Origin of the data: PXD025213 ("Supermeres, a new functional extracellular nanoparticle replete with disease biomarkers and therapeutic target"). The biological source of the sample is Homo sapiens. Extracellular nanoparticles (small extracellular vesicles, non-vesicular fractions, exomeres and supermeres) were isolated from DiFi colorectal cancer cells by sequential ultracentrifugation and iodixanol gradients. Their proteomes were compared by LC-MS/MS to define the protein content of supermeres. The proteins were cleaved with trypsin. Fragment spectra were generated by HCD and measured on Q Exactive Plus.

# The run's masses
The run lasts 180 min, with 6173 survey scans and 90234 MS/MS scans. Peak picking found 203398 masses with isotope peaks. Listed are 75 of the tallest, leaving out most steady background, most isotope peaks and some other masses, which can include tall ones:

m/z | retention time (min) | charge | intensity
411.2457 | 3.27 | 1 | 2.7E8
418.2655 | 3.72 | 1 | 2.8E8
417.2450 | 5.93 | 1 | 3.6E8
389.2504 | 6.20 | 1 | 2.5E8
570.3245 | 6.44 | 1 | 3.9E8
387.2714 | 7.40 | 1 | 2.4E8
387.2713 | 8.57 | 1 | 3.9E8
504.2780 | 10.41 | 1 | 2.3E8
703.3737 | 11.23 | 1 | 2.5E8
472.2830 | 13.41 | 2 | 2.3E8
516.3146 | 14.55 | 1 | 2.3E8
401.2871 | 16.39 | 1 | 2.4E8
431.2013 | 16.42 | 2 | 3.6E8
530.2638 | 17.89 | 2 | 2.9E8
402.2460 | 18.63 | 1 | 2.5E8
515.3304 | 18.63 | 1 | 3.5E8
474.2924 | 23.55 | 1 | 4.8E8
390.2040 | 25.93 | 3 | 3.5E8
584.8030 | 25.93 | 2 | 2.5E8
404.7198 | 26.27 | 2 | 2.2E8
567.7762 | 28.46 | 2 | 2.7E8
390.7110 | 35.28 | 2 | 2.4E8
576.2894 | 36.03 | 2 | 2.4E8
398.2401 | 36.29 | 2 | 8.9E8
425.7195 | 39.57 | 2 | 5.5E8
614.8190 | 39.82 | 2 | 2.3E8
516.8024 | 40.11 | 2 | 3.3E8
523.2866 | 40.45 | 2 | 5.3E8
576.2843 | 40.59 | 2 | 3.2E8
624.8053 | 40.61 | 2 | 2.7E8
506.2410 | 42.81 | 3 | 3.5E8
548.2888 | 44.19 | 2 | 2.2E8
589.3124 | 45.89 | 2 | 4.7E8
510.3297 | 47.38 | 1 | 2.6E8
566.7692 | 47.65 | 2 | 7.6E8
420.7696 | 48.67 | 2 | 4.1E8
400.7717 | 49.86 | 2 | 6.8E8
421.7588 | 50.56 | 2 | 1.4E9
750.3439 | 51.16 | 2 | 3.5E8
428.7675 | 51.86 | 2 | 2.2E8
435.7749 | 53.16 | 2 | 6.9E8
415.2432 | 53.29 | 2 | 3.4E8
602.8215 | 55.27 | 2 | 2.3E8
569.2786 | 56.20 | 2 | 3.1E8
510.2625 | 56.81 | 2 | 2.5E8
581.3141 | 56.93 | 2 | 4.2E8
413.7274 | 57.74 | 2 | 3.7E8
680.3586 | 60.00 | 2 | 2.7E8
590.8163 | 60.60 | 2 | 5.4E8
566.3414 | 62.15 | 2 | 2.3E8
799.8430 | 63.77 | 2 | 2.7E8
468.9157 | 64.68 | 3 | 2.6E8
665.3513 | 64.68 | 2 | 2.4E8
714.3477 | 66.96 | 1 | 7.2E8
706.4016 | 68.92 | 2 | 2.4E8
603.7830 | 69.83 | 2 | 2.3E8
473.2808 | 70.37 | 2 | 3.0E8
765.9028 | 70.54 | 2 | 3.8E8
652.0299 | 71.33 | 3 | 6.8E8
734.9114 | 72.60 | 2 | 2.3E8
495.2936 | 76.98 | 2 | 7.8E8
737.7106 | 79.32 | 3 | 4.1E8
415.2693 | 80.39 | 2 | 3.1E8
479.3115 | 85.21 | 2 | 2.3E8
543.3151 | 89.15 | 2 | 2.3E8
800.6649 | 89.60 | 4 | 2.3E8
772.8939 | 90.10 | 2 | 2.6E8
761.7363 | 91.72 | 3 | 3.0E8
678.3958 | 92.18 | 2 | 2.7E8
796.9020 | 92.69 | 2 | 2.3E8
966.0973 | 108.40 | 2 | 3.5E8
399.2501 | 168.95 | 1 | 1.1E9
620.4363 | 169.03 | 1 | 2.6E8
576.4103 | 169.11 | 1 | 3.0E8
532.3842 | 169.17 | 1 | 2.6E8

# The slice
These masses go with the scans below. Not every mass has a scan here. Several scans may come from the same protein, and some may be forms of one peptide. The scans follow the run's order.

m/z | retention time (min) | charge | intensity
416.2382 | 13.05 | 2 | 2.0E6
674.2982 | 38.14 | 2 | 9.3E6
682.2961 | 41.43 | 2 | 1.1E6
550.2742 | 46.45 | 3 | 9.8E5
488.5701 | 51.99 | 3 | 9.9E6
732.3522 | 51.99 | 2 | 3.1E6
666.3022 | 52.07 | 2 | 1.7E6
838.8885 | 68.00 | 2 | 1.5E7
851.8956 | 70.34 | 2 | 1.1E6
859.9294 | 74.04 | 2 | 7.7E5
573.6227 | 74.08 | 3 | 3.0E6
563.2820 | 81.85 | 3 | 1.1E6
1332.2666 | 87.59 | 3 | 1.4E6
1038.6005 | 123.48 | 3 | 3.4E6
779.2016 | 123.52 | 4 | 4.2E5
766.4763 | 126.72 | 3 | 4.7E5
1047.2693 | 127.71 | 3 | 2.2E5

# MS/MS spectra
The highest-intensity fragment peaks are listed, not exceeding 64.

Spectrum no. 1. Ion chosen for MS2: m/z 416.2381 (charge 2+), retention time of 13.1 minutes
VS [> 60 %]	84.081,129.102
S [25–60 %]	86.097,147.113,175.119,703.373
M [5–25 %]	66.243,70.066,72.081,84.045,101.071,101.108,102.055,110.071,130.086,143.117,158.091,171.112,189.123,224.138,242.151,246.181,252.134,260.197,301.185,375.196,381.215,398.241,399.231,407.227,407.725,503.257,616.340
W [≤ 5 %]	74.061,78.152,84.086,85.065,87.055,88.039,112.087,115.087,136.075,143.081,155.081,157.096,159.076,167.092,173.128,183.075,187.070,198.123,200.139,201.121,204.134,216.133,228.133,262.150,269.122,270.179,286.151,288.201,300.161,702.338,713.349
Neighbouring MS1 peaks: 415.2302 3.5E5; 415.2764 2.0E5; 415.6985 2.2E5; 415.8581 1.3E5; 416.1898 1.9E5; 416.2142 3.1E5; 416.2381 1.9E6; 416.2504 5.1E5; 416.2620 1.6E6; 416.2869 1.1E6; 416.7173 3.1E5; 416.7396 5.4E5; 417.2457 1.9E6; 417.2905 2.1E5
Ion assignments:
imm(E-H2O) 84.045
imm(K-NH3) 84.081
imm(L/I) 86.097
imm(Q) 101.071
a1 101.108
imm(E) 102.055
imm(R-NH3) 112.087
y1-NH3 158.091
y1 175.119
b2-H2O 198.123
b2 216.133
y4²⁺ 252.134
y2-H2O 286.151
y5-NH3²⁺ 300.161
y3 375.196
prec-NH3²⁺ 407.725
y4 503.257
y5 616.340
y6 703.373
Rank 1: KSLQAER - almost certain
Protein: Arginine--tRNA ligase, cytoplasmic (RARS1, P54136)

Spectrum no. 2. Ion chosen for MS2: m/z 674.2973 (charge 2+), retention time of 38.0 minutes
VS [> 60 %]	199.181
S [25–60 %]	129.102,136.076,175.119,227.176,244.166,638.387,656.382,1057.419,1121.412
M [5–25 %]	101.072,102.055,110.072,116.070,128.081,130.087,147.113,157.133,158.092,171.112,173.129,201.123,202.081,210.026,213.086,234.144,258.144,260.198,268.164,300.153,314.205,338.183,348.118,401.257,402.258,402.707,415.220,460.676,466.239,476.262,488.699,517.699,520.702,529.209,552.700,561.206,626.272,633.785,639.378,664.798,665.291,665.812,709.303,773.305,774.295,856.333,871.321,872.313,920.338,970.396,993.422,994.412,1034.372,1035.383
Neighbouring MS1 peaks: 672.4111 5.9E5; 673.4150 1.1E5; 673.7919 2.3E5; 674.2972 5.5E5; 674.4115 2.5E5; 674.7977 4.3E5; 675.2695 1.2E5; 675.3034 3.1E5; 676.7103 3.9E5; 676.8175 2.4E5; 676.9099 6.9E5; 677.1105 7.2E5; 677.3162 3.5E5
Ion assignments:
imm(Q) 101.072
imm(Y) 136.076
y1-NH3 158.092
int LS-CO 173.129
y1 175.119
a2 199.181
int LS 201.123
int SN 202.081
b2 227.176
b3 314.205
y2 338.183
y6²⁺ 460.676
y3 466.239
y7²⁺ 517.699
y8-CH4SO²⁺ 529.209
y8-NH3²⁺ 552.700
y8²⁺ 561.206
y4 626.272
prec-H2O²⁺ 665.291
y5-CH4SO 709.303
y5 773.305
y6 920.338
y7 1034.372
y7 isotope 1035.383
y8-CH4SO 1057.419
y8 1121.412
Rank 1: LLSNM[Oxidation]M[Oxidation]C[Carbamidomethyl]QYR - almost certain
Protein: Proteasome subunit beta type-8 (PSMB8, P28062)

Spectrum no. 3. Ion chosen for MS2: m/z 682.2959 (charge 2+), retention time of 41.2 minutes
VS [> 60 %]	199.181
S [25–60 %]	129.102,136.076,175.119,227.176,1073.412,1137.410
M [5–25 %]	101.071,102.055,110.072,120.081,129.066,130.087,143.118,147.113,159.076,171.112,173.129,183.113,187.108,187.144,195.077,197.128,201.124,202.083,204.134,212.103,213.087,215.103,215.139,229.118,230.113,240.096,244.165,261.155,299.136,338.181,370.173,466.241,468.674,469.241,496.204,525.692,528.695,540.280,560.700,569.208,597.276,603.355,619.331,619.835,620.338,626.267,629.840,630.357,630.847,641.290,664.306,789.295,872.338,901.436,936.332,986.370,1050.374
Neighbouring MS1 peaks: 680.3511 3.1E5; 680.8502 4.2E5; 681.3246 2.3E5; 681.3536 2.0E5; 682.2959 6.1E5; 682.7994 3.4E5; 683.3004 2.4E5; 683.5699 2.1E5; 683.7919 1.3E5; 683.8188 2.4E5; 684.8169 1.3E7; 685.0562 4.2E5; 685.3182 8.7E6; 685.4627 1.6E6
Relative to scan 2, the neutral mass is about 16.00 Da heavier. Shared peaks include scan 2's b2, y1, y2, y3 and y4. Moved by the same mass, divided by the ion's charge: that scan's y5 to 789.295, y6 to 936.332, y6²⁺ to 468.674, y7 to 1050.374, y7²⁺ to 525.692.
Ion assignments:
imm(Q) 101.071
imm(Y) 136.076
int LS-CO 173.129
y1 175.119
int LS-H2O 183.113
a2 199.181
int LS 201.124
int SN 202.083
b2 227.176
y2 338.181
y3 466.241
y6²⁺ 468.674
y7²⁺ 525.692
y8-NH3²⁺ 560.700
y8²⁺ 569.208
y4 626.267
y5 789.295
y6-CH4SO 872.338
y6 936.332
y7 1050.374
y8-CH4SO 1073.412
y8 1137.410
Rank 1: LLSNM[Oxidation]M[Dioxidation]C[Carbamidomethyl]QYR - highly likely
Protein: Proteasome subunit beta type-8 (PSMB8, P28062)

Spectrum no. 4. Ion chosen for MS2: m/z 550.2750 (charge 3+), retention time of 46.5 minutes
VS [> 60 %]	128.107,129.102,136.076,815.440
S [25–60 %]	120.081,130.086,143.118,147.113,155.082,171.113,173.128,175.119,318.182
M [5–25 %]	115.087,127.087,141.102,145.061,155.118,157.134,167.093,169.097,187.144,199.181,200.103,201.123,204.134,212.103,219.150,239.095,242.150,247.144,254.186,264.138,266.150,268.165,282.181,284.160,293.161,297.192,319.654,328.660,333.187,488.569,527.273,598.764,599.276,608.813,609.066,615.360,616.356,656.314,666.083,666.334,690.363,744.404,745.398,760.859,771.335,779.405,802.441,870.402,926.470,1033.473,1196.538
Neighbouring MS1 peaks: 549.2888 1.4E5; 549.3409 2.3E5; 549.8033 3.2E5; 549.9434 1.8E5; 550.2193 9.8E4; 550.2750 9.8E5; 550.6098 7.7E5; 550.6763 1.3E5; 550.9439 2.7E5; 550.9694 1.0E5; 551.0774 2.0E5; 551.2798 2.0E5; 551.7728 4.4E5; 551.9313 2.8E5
Ion assignments:
imm(Y) 136.076
b2-NH3 169.097
y1 175.119
int GPG 212.103
y4²⁺ 264.138
b3-NH3 266.150
int PGL 268.165
y5-H2O²⁺ 319.654
y5²⁺ 328.660
y3 333.187
y12³⁺ 488.569
y4 527.273
y9²⁺ 598.764
b6 616.356
y5 656.314
y13²⁺ 760.859
y6 771.335
b7 779.405
y7 870.402
y8 1033.473
y9 1196.538
Rank 1: KGPGLYYVDEH[Carbamidomethyl]GTR - more likely than not
Protein: Proteasome subunit beta type-8 (PSMB8, P28062), if the peptide is right

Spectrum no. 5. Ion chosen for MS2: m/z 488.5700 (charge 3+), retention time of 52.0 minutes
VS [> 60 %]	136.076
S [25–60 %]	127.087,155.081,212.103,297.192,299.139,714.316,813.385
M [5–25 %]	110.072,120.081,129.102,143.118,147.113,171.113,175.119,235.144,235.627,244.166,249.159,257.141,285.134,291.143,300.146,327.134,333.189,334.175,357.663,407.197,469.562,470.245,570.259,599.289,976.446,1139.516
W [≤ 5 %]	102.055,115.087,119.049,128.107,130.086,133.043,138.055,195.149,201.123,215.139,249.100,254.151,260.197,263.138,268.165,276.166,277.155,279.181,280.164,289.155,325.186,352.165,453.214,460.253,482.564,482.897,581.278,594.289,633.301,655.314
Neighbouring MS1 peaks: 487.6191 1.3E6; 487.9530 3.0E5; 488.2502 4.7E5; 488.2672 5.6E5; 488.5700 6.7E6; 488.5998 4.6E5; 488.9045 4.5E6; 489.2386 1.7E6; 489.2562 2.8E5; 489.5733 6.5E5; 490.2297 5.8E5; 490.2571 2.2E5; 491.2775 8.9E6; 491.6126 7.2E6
Ion assignments:
imm(E) 102.055
imm(H) 110.072
a2 127.087
imm(Y) 136.076
int GL-CO 143.118
b2 155.081
int GL 171.113
y1 175.119
b3 212.103
int YV-CO 235.144
y4²⁺ 235.627
int LY-CO 249.159
int YV 263.138
int PGL 268.165
y2 276.166
int LY 277.155
y5-H2O²⁺ 291.143
a4 297.192
int YY-CO 299.139
y5²⁺ 300.146
b4 325.186
int YY 327.134
y3 333.189
int GLY 334.175
y6²⁺ 357.663
y7²⁺ 407.197
y12³⁺ 469.562
y4 470.245
prec-H2O³⁺ 482.564
prec-NH3³⁺ 482.897
y9²⁺ 570.259
y5-H2O 581.278
int PGLYY 594.289
y5 599.289
b6-H2O 633.301
y11²⁺ 655.314
y6 714.316
y7 813.385
y8 976.446
y9 1139.516
Rank 1: GPGLYYVDEHGTR - almost certain
Protein: Proteasome subunit beta type-8 (PSMB8, P28062)

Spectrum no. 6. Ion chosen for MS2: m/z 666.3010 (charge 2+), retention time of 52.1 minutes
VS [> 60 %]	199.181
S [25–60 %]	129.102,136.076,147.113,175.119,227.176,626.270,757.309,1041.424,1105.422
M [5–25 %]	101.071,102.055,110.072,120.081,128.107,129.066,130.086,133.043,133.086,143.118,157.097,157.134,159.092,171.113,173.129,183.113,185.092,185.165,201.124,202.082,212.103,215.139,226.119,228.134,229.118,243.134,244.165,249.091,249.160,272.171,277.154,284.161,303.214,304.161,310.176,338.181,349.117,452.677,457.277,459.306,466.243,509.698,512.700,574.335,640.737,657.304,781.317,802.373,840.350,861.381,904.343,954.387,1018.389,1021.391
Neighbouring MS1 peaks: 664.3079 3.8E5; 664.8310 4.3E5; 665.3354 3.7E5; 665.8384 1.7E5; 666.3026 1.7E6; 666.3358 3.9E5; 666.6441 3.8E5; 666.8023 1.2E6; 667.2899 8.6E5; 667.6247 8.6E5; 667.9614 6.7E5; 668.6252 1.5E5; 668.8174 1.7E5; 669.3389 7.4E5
Relative to scan 2, the neutral mass is about 15.99 Da lighter. Recurring here: that scan's b2, y1, y2, y3 and y4. Moved by the same mass, divided by the ion's charge: that scan's y5 to 757.309, y6 to 904.343, y6²⁺ to 452.677, y7 to 1018.389, y7²⁺ to 509.698.
Ion assignments:
imm(Q) 101.071
imm(C(cam)) 133.043
imm(Y) 136.076
int LS-CO 173.129
y1 175.119
int LS-H2O 183.113
a2 199.181
int LS 201.124
int SN 202.082
b2 227.176
y2 338.181
int SNM[Oxidation] 349.117
y6²⁺ 452.677
y3 466.243
y7²⁺ 509.698
y4 626.270
y5 757.309
y6-CH4SO 840.350
y6 904.343
y7-CH4SO 954.387
y7 1018.389
y8-CH4SO 1041.424
y8 1105.422
Rank 1: LLSNM[Oxidation]MC[Carbamidomethyl]QYR - almost certain
Protein: Proteasome subunit beta type-8 (PSMB8, P28062)

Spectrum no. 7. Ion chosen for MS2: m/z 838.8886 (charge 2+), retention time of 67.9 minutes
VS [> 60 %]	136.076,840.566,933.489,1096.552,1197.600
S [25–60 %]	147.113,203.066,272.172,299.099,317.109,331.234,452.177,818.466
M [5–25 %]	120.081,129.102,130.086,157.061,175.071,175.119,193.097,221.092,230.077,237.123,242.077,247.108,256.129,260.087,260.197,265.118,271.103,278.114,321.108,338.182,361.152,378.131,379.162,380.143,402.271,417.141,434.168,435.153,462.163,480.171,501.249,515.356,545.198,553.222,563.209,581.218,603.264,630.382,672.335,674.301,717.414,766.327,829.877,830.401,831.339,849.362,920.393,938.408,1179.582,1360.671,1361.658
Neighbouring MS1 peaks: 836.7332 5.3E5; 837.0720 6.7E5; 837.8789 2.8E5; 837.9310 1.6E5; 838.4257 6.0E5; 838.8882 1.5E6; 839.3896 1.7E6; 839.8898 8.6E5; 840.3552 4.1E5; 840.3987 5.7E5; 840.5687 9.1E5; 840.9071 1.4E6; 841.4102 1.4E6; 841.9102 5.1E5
Ion assignments:
y1-H2O 129.102
y1-NH3 130.086
imm(Y) 136.076
y1 147.113
a2 175.071
int GY-CO 193.097
b2 203.066
int GY 221.092
int DGG 230.077
int YT-CO 237.123
b3-H2O 242.077
int YT-H2O 247.108
b3 260.087
y2 260.197
int YT 265.118
int GGY 278.114
b4-H2O 299.099
b4 317.109
y3 331.234
int GGYT 379.162
int TYD 380.143
y4 402.271
a5 452.177
b5-H2O 462.163
b5 480.171
y5 515.356
a6 553.222
b6-H2O 563.209
b6 581.218
y6 630.382
y7 717.414
y8 818.466
prec-H2O²⁺ 829.877
y9 933.489
y10 1096.552
y11-H2O 1179.582
y11 1197.600
y12 1360.671
Rank 1: SDGGYTYDTSDLAAIK - almost certain
Protein: Arginine--tRNA ligase, cytoplasmic (RARS1, P54136)

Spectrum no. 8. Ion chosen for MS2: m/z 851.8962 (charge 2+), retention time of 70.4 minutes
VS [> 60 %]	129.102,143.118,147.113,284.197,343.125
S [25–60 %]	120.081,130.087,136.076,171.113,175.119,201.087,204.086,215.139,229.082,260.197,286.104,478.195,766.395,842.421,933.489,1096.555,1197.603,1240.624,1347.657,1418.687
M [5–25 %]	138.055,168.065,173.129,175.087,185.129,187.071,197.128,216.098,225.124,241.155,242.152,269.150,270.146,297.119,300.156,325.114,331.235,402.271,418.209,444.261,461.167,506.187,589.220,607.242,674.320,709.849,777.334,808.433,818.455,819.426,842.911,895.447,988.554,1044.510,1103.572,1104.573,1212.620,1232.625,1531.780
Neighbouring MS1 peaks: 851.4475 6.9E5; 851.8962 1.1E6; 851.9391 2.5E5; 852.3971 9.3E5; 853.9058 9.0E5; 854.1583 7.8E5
Relative to scan 7, this peptide measures about 26.02 Da heavier. Shared peaks include that scan's y1, y2, y3, y4, y8, y9, y10 and y11. Shifted by that mass: scan 7's b2 to 229.082, b3 to 286.104, b4 to 343.125, b5 to 506.187.
Ion assignments:
y1-H2O 129.102
y1-NH3 130.087
imm(Y) 136.076
y1 147.113
a2 201.087
b2 229.082
y2 260.197
b3 286.104
int DLA 300.156
b4-H2O 325.114
y3 331.235
b4 343.125
y4 402.271
a5 478.195
b5 506.187
b6-H2O 589.220
y8 818.455
y9 933.489
y10 1096.555
y11 1197.603
Rank 1: [Delta:H(2)C(2)]-SDGGYTYDTSDLAAIK - highly likely
Protein: Arginine--tRNA ligase, cytoplasmic (RARS1, P54136)

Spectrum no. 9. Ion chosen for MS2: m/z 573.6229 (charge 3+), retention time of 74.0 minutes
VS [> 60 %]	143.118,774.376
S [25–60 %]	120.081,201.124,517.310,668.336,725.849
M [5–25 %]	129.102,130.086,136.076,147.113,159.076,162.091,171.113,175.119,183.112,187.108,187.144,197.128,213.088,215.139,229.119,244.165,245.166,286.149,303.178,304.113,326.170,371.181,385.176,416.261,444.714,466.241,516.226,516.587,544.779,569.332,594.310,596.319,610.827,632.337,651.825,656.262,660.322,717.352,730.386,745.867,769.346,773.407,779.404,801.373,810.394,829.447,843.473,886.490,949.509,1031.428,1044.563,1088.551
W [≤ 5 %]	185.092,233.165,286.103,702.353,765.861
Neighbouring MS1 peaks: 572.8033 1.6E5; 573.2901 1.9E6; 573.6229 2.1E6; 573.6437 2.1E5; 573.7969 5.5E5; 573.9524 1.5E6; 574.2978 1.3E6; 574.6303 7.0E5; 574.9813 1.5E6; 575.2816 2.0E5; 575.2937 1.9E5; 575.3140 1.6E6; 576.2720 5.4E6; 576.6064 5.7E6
Ion assignments:
imm(Y) 136.076
y1 175.119
a2 201.124
b2 229.119
int STD-H2O 286.103
int STD 304.113
y3 466.241
y8²⁺ 544.779
y9²⁺ 594.310
y10²⁺ 651.825
y4 660.322
y11²⁺ 702.353
y12²⁺ 745.867
y5 773.407
y13²⁺ 810.394
y6 886.490
y8 1088.551
Rank 1: VESTDVSDLLH[Carbamidomethyl]QYR - highly likely
Protein: Proteasome subunit beta type-8 (PSMB8, P28062)
Looks chimeric with: GIPDDRDGLFDTIQR (3+, m/z 573.29): b2 171.113, y2 303.178, y3 416.261, y4 517.310, y5 632.337, b7 769.346, y6 779.404, y8 949.509

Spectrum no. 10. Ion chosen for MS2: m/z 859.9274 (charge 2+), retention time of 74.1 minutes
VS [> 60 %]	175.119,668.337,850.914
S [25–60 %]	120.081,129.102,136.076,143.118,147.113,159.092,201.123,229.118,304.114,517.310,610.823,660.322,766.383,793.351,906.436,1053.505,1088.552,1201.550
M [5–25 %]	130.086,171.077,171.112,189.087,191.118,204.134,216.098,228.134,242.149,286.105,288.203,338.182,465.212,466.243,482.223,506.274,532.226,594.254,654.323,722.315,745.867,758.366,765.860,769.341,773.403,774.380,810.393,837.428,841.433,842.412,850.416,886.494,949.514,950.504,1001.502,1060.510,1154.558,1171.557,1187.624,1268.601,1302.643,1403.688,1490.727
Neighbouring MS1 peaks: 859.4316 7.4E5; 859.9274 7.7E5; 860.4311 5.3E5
Same neutral mass as scan 9, at another charge and at about the same time. Shared peaks include that scan's y1, y3, y4, y5, y6, y8, y12²⁺ and y13²⁺.
Ion assignments:
imm(Y) 136.076
y1 175.119
a2 201.123
b2 229.118
int STD-H2O 286.105
int STD 304.114
y2 338.182
y3 466.243
b5 532.226
y4 660.322
y12²⁺ 745.867
y5 773.403
y13²⁺ 810.393
prec-H2O²⁺ 850.914
y6 886.494
y7 1001.502
y8 1088.552
y9 1187.624
y10 1302.643
y11 1403.688
y12 1490.727
Rank 1: VESTDVSDLLH[Carbamidomethyl]QYR - highly likely
Protein: Proteasome subunit beta type-8 (PSMB8, P28062)

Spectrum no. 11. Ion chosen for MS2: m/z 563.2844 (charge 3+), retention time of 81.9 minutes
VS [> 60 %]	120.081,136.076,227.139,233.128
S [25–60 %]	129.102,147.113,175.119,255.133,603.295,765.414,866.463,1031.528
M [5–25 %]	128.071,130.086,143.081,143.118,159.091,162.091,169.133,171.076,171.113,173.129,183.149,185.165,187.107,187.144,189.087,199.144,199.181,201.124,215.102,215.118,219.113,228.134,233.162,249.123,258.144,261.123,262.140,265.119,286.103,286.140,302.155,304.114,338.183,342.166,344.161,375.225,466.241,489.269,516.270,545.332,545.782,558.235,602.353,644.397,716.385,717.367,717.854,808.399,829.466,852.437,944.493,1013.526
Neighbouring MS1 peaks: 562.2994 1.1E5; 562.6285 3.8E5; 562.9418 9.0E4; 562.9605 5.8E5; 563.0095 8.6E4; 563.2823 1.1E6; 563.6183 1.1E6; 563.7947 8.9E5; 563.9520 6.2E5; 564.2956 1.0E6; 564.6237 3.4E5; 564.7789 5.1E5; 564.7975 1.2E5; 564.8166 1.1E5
Compared with scan 10, this peptide measures about 31.01 Da lighter. Recurring here: scan 10's y1, y2 and y3.
Ion assignments:
imm(Y) 136.076
y1 175.119
a2 227.139
b2 255.133
int STD-H2O 286.103
y4²⁺ 302.155
int STD 304.114
y2 338.183
b3 342.166
y3 466.241
y8²⁺ 516.270
b5 558.235
y4 603.295
y5 716.385
y12²⁺ 717.367
y6 829.466
y7 944.493
y8-H2O 1013.526
y8 1031.528
Rank 1: [Delta:H(2)C(2)]-VESTDVSDLLHQYR - highly likely
Protein: Proteasome subunit beta type-8 (PSMB8, P28062)

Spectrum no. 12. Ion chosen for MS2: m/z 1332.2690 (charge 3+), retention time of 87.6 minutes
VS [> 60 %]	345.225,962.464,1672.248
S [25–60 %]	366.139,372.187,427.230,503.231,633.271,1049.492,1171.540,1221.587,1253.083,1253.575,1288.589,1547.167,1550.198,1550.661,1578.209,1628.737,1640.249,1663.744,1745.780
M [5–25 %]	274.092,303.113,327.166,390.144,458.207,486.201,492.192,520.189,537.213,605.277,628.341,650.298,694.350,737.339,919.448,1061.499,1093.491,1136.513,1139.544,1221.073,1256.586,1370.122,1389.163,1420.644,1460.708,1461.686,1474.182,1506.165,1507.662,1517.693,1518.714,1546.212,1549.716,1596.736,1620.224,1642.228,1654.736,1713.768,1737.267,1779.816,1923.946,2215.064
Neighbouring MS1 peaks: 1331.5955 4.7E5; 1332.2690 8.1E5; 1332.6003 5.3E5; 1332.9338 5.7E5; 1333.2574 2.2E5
Ion assignments:
int GNM 303.113
y3 345.225
b4 372.187
int SGNM 390.144
b5-NH3 486.201
b5 503.231
b6-NH3 633.271
b6 650.298
y6 694.350
b7 737.339
y17²⁺ 962.464
y9 1049.492
y19-CH4SO²⁺ 1061.499
y19²⁺ 1093.491
y10 1136.513
y21-CH4SO²⁺ 1139.544
y21²⁺ 1171.540
y22-CH4SO²⁺ 1221.073
y22²⁺ 1253.083
y22²⁺ isotope 1253.575
y23-CH4SO²⁺ 1256.586
y23²⁺ 1288.589
y24²⁺ 1370.122
y25²⁺ 1420.644
y13 1460.708
y27-CH4SO²⁺ 1474.182
y27²⁺ 1506.165
y29-CH4SO²⁺ 1546.212
y29²⁺ 1578.209
y30-CH4SO²⁺ 1596.736
y30-NH3²⁺ 1620.224
y30²⁺ 1628.737
y31-CH4SO²⁺ 1640.249
y31-NH3²⁺ 1663.744
y31²⁺ 1672.248
y32-NH3²⁺ 1737.267
y32²⁺ 1745.780
y17 1923.946
Rank 1: LSGNMFSTGSGNTYAYGVM[Oxidation]DSGYRPNLSPEEAYDLGR selected as M+2 - almost certain
Protein: Proteasome subunit beta type-8 (PSMB8, P28062)

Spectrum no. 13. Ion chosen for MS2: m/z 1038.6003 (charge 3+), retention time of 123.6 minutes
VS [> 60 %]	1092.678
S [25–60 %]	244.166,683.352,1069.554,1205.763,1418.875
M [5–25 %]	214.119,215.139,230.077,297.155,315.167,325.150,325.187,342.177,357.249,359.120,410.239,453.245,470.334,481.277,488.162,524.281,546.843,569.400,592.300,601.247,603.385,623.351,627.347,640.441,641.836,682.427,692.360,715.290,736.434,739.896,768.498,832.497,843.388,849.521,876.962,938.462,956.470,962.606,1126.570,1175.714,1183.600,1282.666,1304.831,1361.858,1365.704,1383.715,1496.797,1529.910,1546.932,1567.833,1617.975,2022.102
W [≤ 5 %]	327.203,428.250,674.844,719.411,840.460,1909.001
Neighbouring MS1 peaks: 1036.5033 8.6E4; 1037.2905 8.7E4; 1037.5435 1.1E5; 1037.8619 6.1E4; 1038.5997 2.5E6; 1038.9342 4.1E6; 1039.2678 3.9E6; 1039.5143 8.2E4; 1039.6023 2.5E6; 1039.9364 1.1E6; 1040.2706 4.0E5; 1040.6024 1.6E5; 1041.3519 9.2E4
Ion assignments:
int GGV 214.119
int TI 215.139
b2 230.077
y2 244.166
int GGVT 315.167
int LPN 325.187
int LGGV 327.203
int QGGV 342.177
y3 357.249
b3 359.120
int PNIQ 453.245
y4 470.334
b4 488.162
int PNIQA 524.281
y10²⁺ 546.843
y5 569.400
b11²⁺ 592.300
b5 601.247
y11²⁺ 603.385
int PNIQAV 623.351
y6 640.441
b12²⁺ 641.836
b13-H2O²⁺ 683.352
b13²⁺ 692.360
b6 715.290
b14-H2O²⁺ 739.896
y7 768.498
b7 843.388
b17²⁺ 876.962
b8-H2O 938.462
b8 956.470
b9 1069.554
y10 1092.678
b10 1126.570
b11 1183.600
y11 1205.763
b12 1282.666
y12 1304.831
y13 1361.858
b13-H2O 1365.704
b13 1383.715
y14 1418.875
b14 1496.797
y15-NH3 1529.910
y15 1546.932
b15 1567.833
y16 1617.975
b19 1909.001
b20 2022.102
Rank 1: NDEELNKLLGGVTIAQGGVLPNIQAVLLPK - almost certain
Protein: Histone H2AX (H2AX, P16104) (or a close relative)

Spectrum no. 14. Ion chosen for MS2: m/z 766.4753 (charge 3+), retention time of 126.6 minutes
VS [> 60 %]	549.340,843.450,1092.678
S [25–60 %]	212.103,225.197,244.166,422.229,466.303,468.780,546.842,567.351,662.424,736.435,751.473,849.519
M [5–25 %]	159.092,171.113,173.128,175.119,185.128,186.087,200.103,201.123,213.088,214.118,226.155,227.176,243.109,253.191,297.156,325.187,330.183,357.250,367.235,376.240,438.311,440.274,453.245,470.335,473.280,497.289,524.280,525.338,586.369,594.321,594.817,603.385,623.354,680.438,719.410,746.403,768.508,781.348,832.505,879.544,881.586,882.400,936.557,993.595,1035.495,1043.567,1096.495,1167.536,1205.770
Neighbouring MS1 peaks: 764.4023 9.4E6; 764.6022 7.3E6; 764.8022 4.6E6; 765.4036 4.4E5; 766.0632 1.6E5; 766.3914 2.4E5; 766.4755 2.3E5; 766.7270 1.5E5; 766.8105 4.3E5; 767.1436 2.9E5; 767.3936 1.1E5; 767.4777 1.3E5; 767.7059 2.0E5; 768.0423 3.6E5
Compared with scan 13, this peptide measures about 816.38 Da lighter. Recurring here: that scan's y2, y3, y4, y7, y10, y10²⁺, y11 and y11²⁺. Shifted by that mass: that scan's b11 to 367.235 (b4 here), b12 to 466.303 (b5 here), b13 to 567.351 (b6 here), b14 to 680.438 (b7 here), b15 to 751.473 (b8 here).
Ion assignments:
int LG 171.113
int VT-CO 173.128
int IA 185.128
int QG 186.087
int AQ 200.103
int VT 201.123
int PN 212.103
int GGV 214.118
a2 225.197
y2-H2O 226.155
int LL 227.176
int QGG 243.109
y2 244.166
b2 253.191
int LPN 325.187
y3 357.250
b4 367.235
y7-NH3²⁺ 376.240
a5 438.311
int PNIQ 453.245
b5 466.303
y4 470.335
int PNIQA 524.280
y10²⁺ 546.842
b6-H2O 549.340
b6 567.351
y11²⁺ 603.385
int PNIQAV 623.354
b7-H2O 662.424
b7 680.438
b8 751.473
y7 768.508
y8 881.586
b10 936.557
y10 1092.678
y11 1205.770
Rank 1: [Delta:H(2)C(2)]-LLGGVTIAQGGVLPNIQAVLLPK - highly likely
Protein: Histone H2AX (H2AX, P16104) (or a close relative)

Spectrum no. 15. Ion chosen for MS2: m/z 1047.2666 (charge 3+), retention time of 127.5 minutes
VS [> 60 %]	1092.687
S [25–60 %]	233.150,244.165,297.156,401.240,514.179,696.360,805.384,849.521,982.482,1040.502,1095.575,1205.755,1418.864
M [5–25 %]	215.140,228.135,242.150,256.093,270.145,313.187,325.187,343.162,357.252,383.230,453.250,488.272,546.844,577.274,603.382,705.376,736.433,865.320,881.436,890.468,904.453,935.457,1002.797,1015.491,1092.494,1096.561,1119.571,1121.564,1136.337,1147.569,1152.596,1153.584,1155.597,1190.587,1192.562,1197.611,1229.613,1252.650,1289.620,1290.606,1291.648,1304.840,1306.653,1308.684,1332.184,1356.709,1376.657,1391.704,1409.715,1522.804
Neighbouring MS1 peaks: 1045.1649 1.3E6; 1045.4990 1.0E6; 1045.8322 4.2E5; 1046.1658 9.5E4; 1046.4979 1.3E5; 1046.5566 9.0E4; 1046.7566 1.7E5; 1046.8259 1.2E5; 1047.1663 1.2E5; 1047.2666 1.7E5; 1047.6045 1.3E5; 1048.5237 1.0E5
Ion assignments:
int TI 215.140
int LN 228.135
int IQ 242.150
y2 244.165
b2 256.093
int IAQ 313.187
int LPN 325.187
y3 357.252
b4 514.179
y10²⁺ 546.844
y11²⁺ 603.382
b13-H2O²⁺ 696.360
b13²⁺ 705.376
b8 982.482
y10 1092.687
b9 1095.575
b10 1152.596
b11-NH3 1192.562
y11 1205.755
b12-NH3 1291.648
y12 1304.840
b12 1308.684
b13-H2O 1391.704
b13 1409.715
y14 1418.864
b14 1522.804
Rank 1: [Delta:H(2)C(2)]-NDEELNKLLGGVTIAQGGVLPNIQAVLLPK - less likely
Protein: Histone H2AX (H2AX, P16104) (or a close relative), if the peptide is right

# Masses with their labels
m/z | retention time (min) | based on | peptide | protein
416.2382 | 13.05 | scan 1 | KSLQAER | RARS1
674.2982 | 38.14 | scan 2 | LLSNM[Oxidation]M[Oxidation]C[Carbamidomethyl]QYR | PSMB8
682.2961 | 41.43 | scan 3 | LLSNM[Oxidation]M[Dioxidation]C[Carbamidomethyl]QYR | PSMB8
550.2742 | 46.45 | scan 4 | KGPGLYYVDEH[Carbamidomethyl]GTR (uncertain) | PSMB8, if the peptide is right
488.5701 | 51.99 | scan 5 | GPGLYYVDEHGTR | PSMB8
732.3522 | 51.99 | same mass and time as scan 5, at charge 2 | GPGLYYVDEHGTR | PSMB8
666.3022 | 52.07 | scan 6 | LLSNM[Oxidation]MC[Carbamidomethyl]QYR | PSMB8
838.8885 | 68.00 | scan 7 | SDGGYTYDTSDLAAIK | RARS1
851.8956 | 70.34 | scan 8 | [Delta:H(2)C(2)]-SDGGYTYDTSDLAAIK | RARS1
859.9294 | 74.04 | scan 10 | VESTDVSDLLH[Carbamidomethyl]QYR | PSMB8
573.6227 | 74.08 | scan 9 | VESTDVSDLLH[Carbamidomethyl]QYR | PSMB8
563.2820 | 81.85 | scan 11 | [Delta:H(2)C(2)]-VESTDVSDLLHQYR | PSMB8
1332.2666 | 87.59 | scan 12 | LSGNMFSTGSGNTYAYGVM[Oxidation]DSGYRPNLSPEEAYDLGR selected as M+2 | PSMB8
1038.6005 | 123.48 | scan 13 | NDEELNKLLGGVTIAQGGVLPNIQAVLLPK | H2AX (or a close relative)
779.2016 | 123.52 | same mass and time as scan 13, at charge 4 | NDEELNKLLGGVTIAQGGVLPNIQAVLLPK | H2AX (or a close relative)
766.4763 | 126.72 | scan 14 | [Delta:H(2)C(2)]-LLGGVTIAQGGVLPNIQAVLLPK | H2AX (or a close relative)
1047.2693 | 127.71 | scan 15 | [Delta:H(2)C(2)]-NDEELNKLLGGVTIAQGGVLPNIQAVLLPK (only a guess) | H2AX (or a close relative), if the peptide is right

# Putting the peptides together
- Scans 1, 7 and 8: 2 peptides of Arginine--tRNA ligase, cytoplasmic (RARS1, P54136). These scans cover residues 60-66 and 378-393 of its 660 residues.
- Scans 2, 3, 5, 6, 9, 10, 11 and 12: 4 peptides of Proteasome subunit beta type-8 (PSMB8, P28062). These scans cover residues 154-163, 180-229 and 259-272 of its 276 residues. Scan 4 may belong here too.
- Scans 13 and 14: 2 peptides of Histone H2AX (H2AX, P16104). These scans cover residues 90-119 of its 143 residues. Each could also come from a close relative. Scan 15 may belong here too.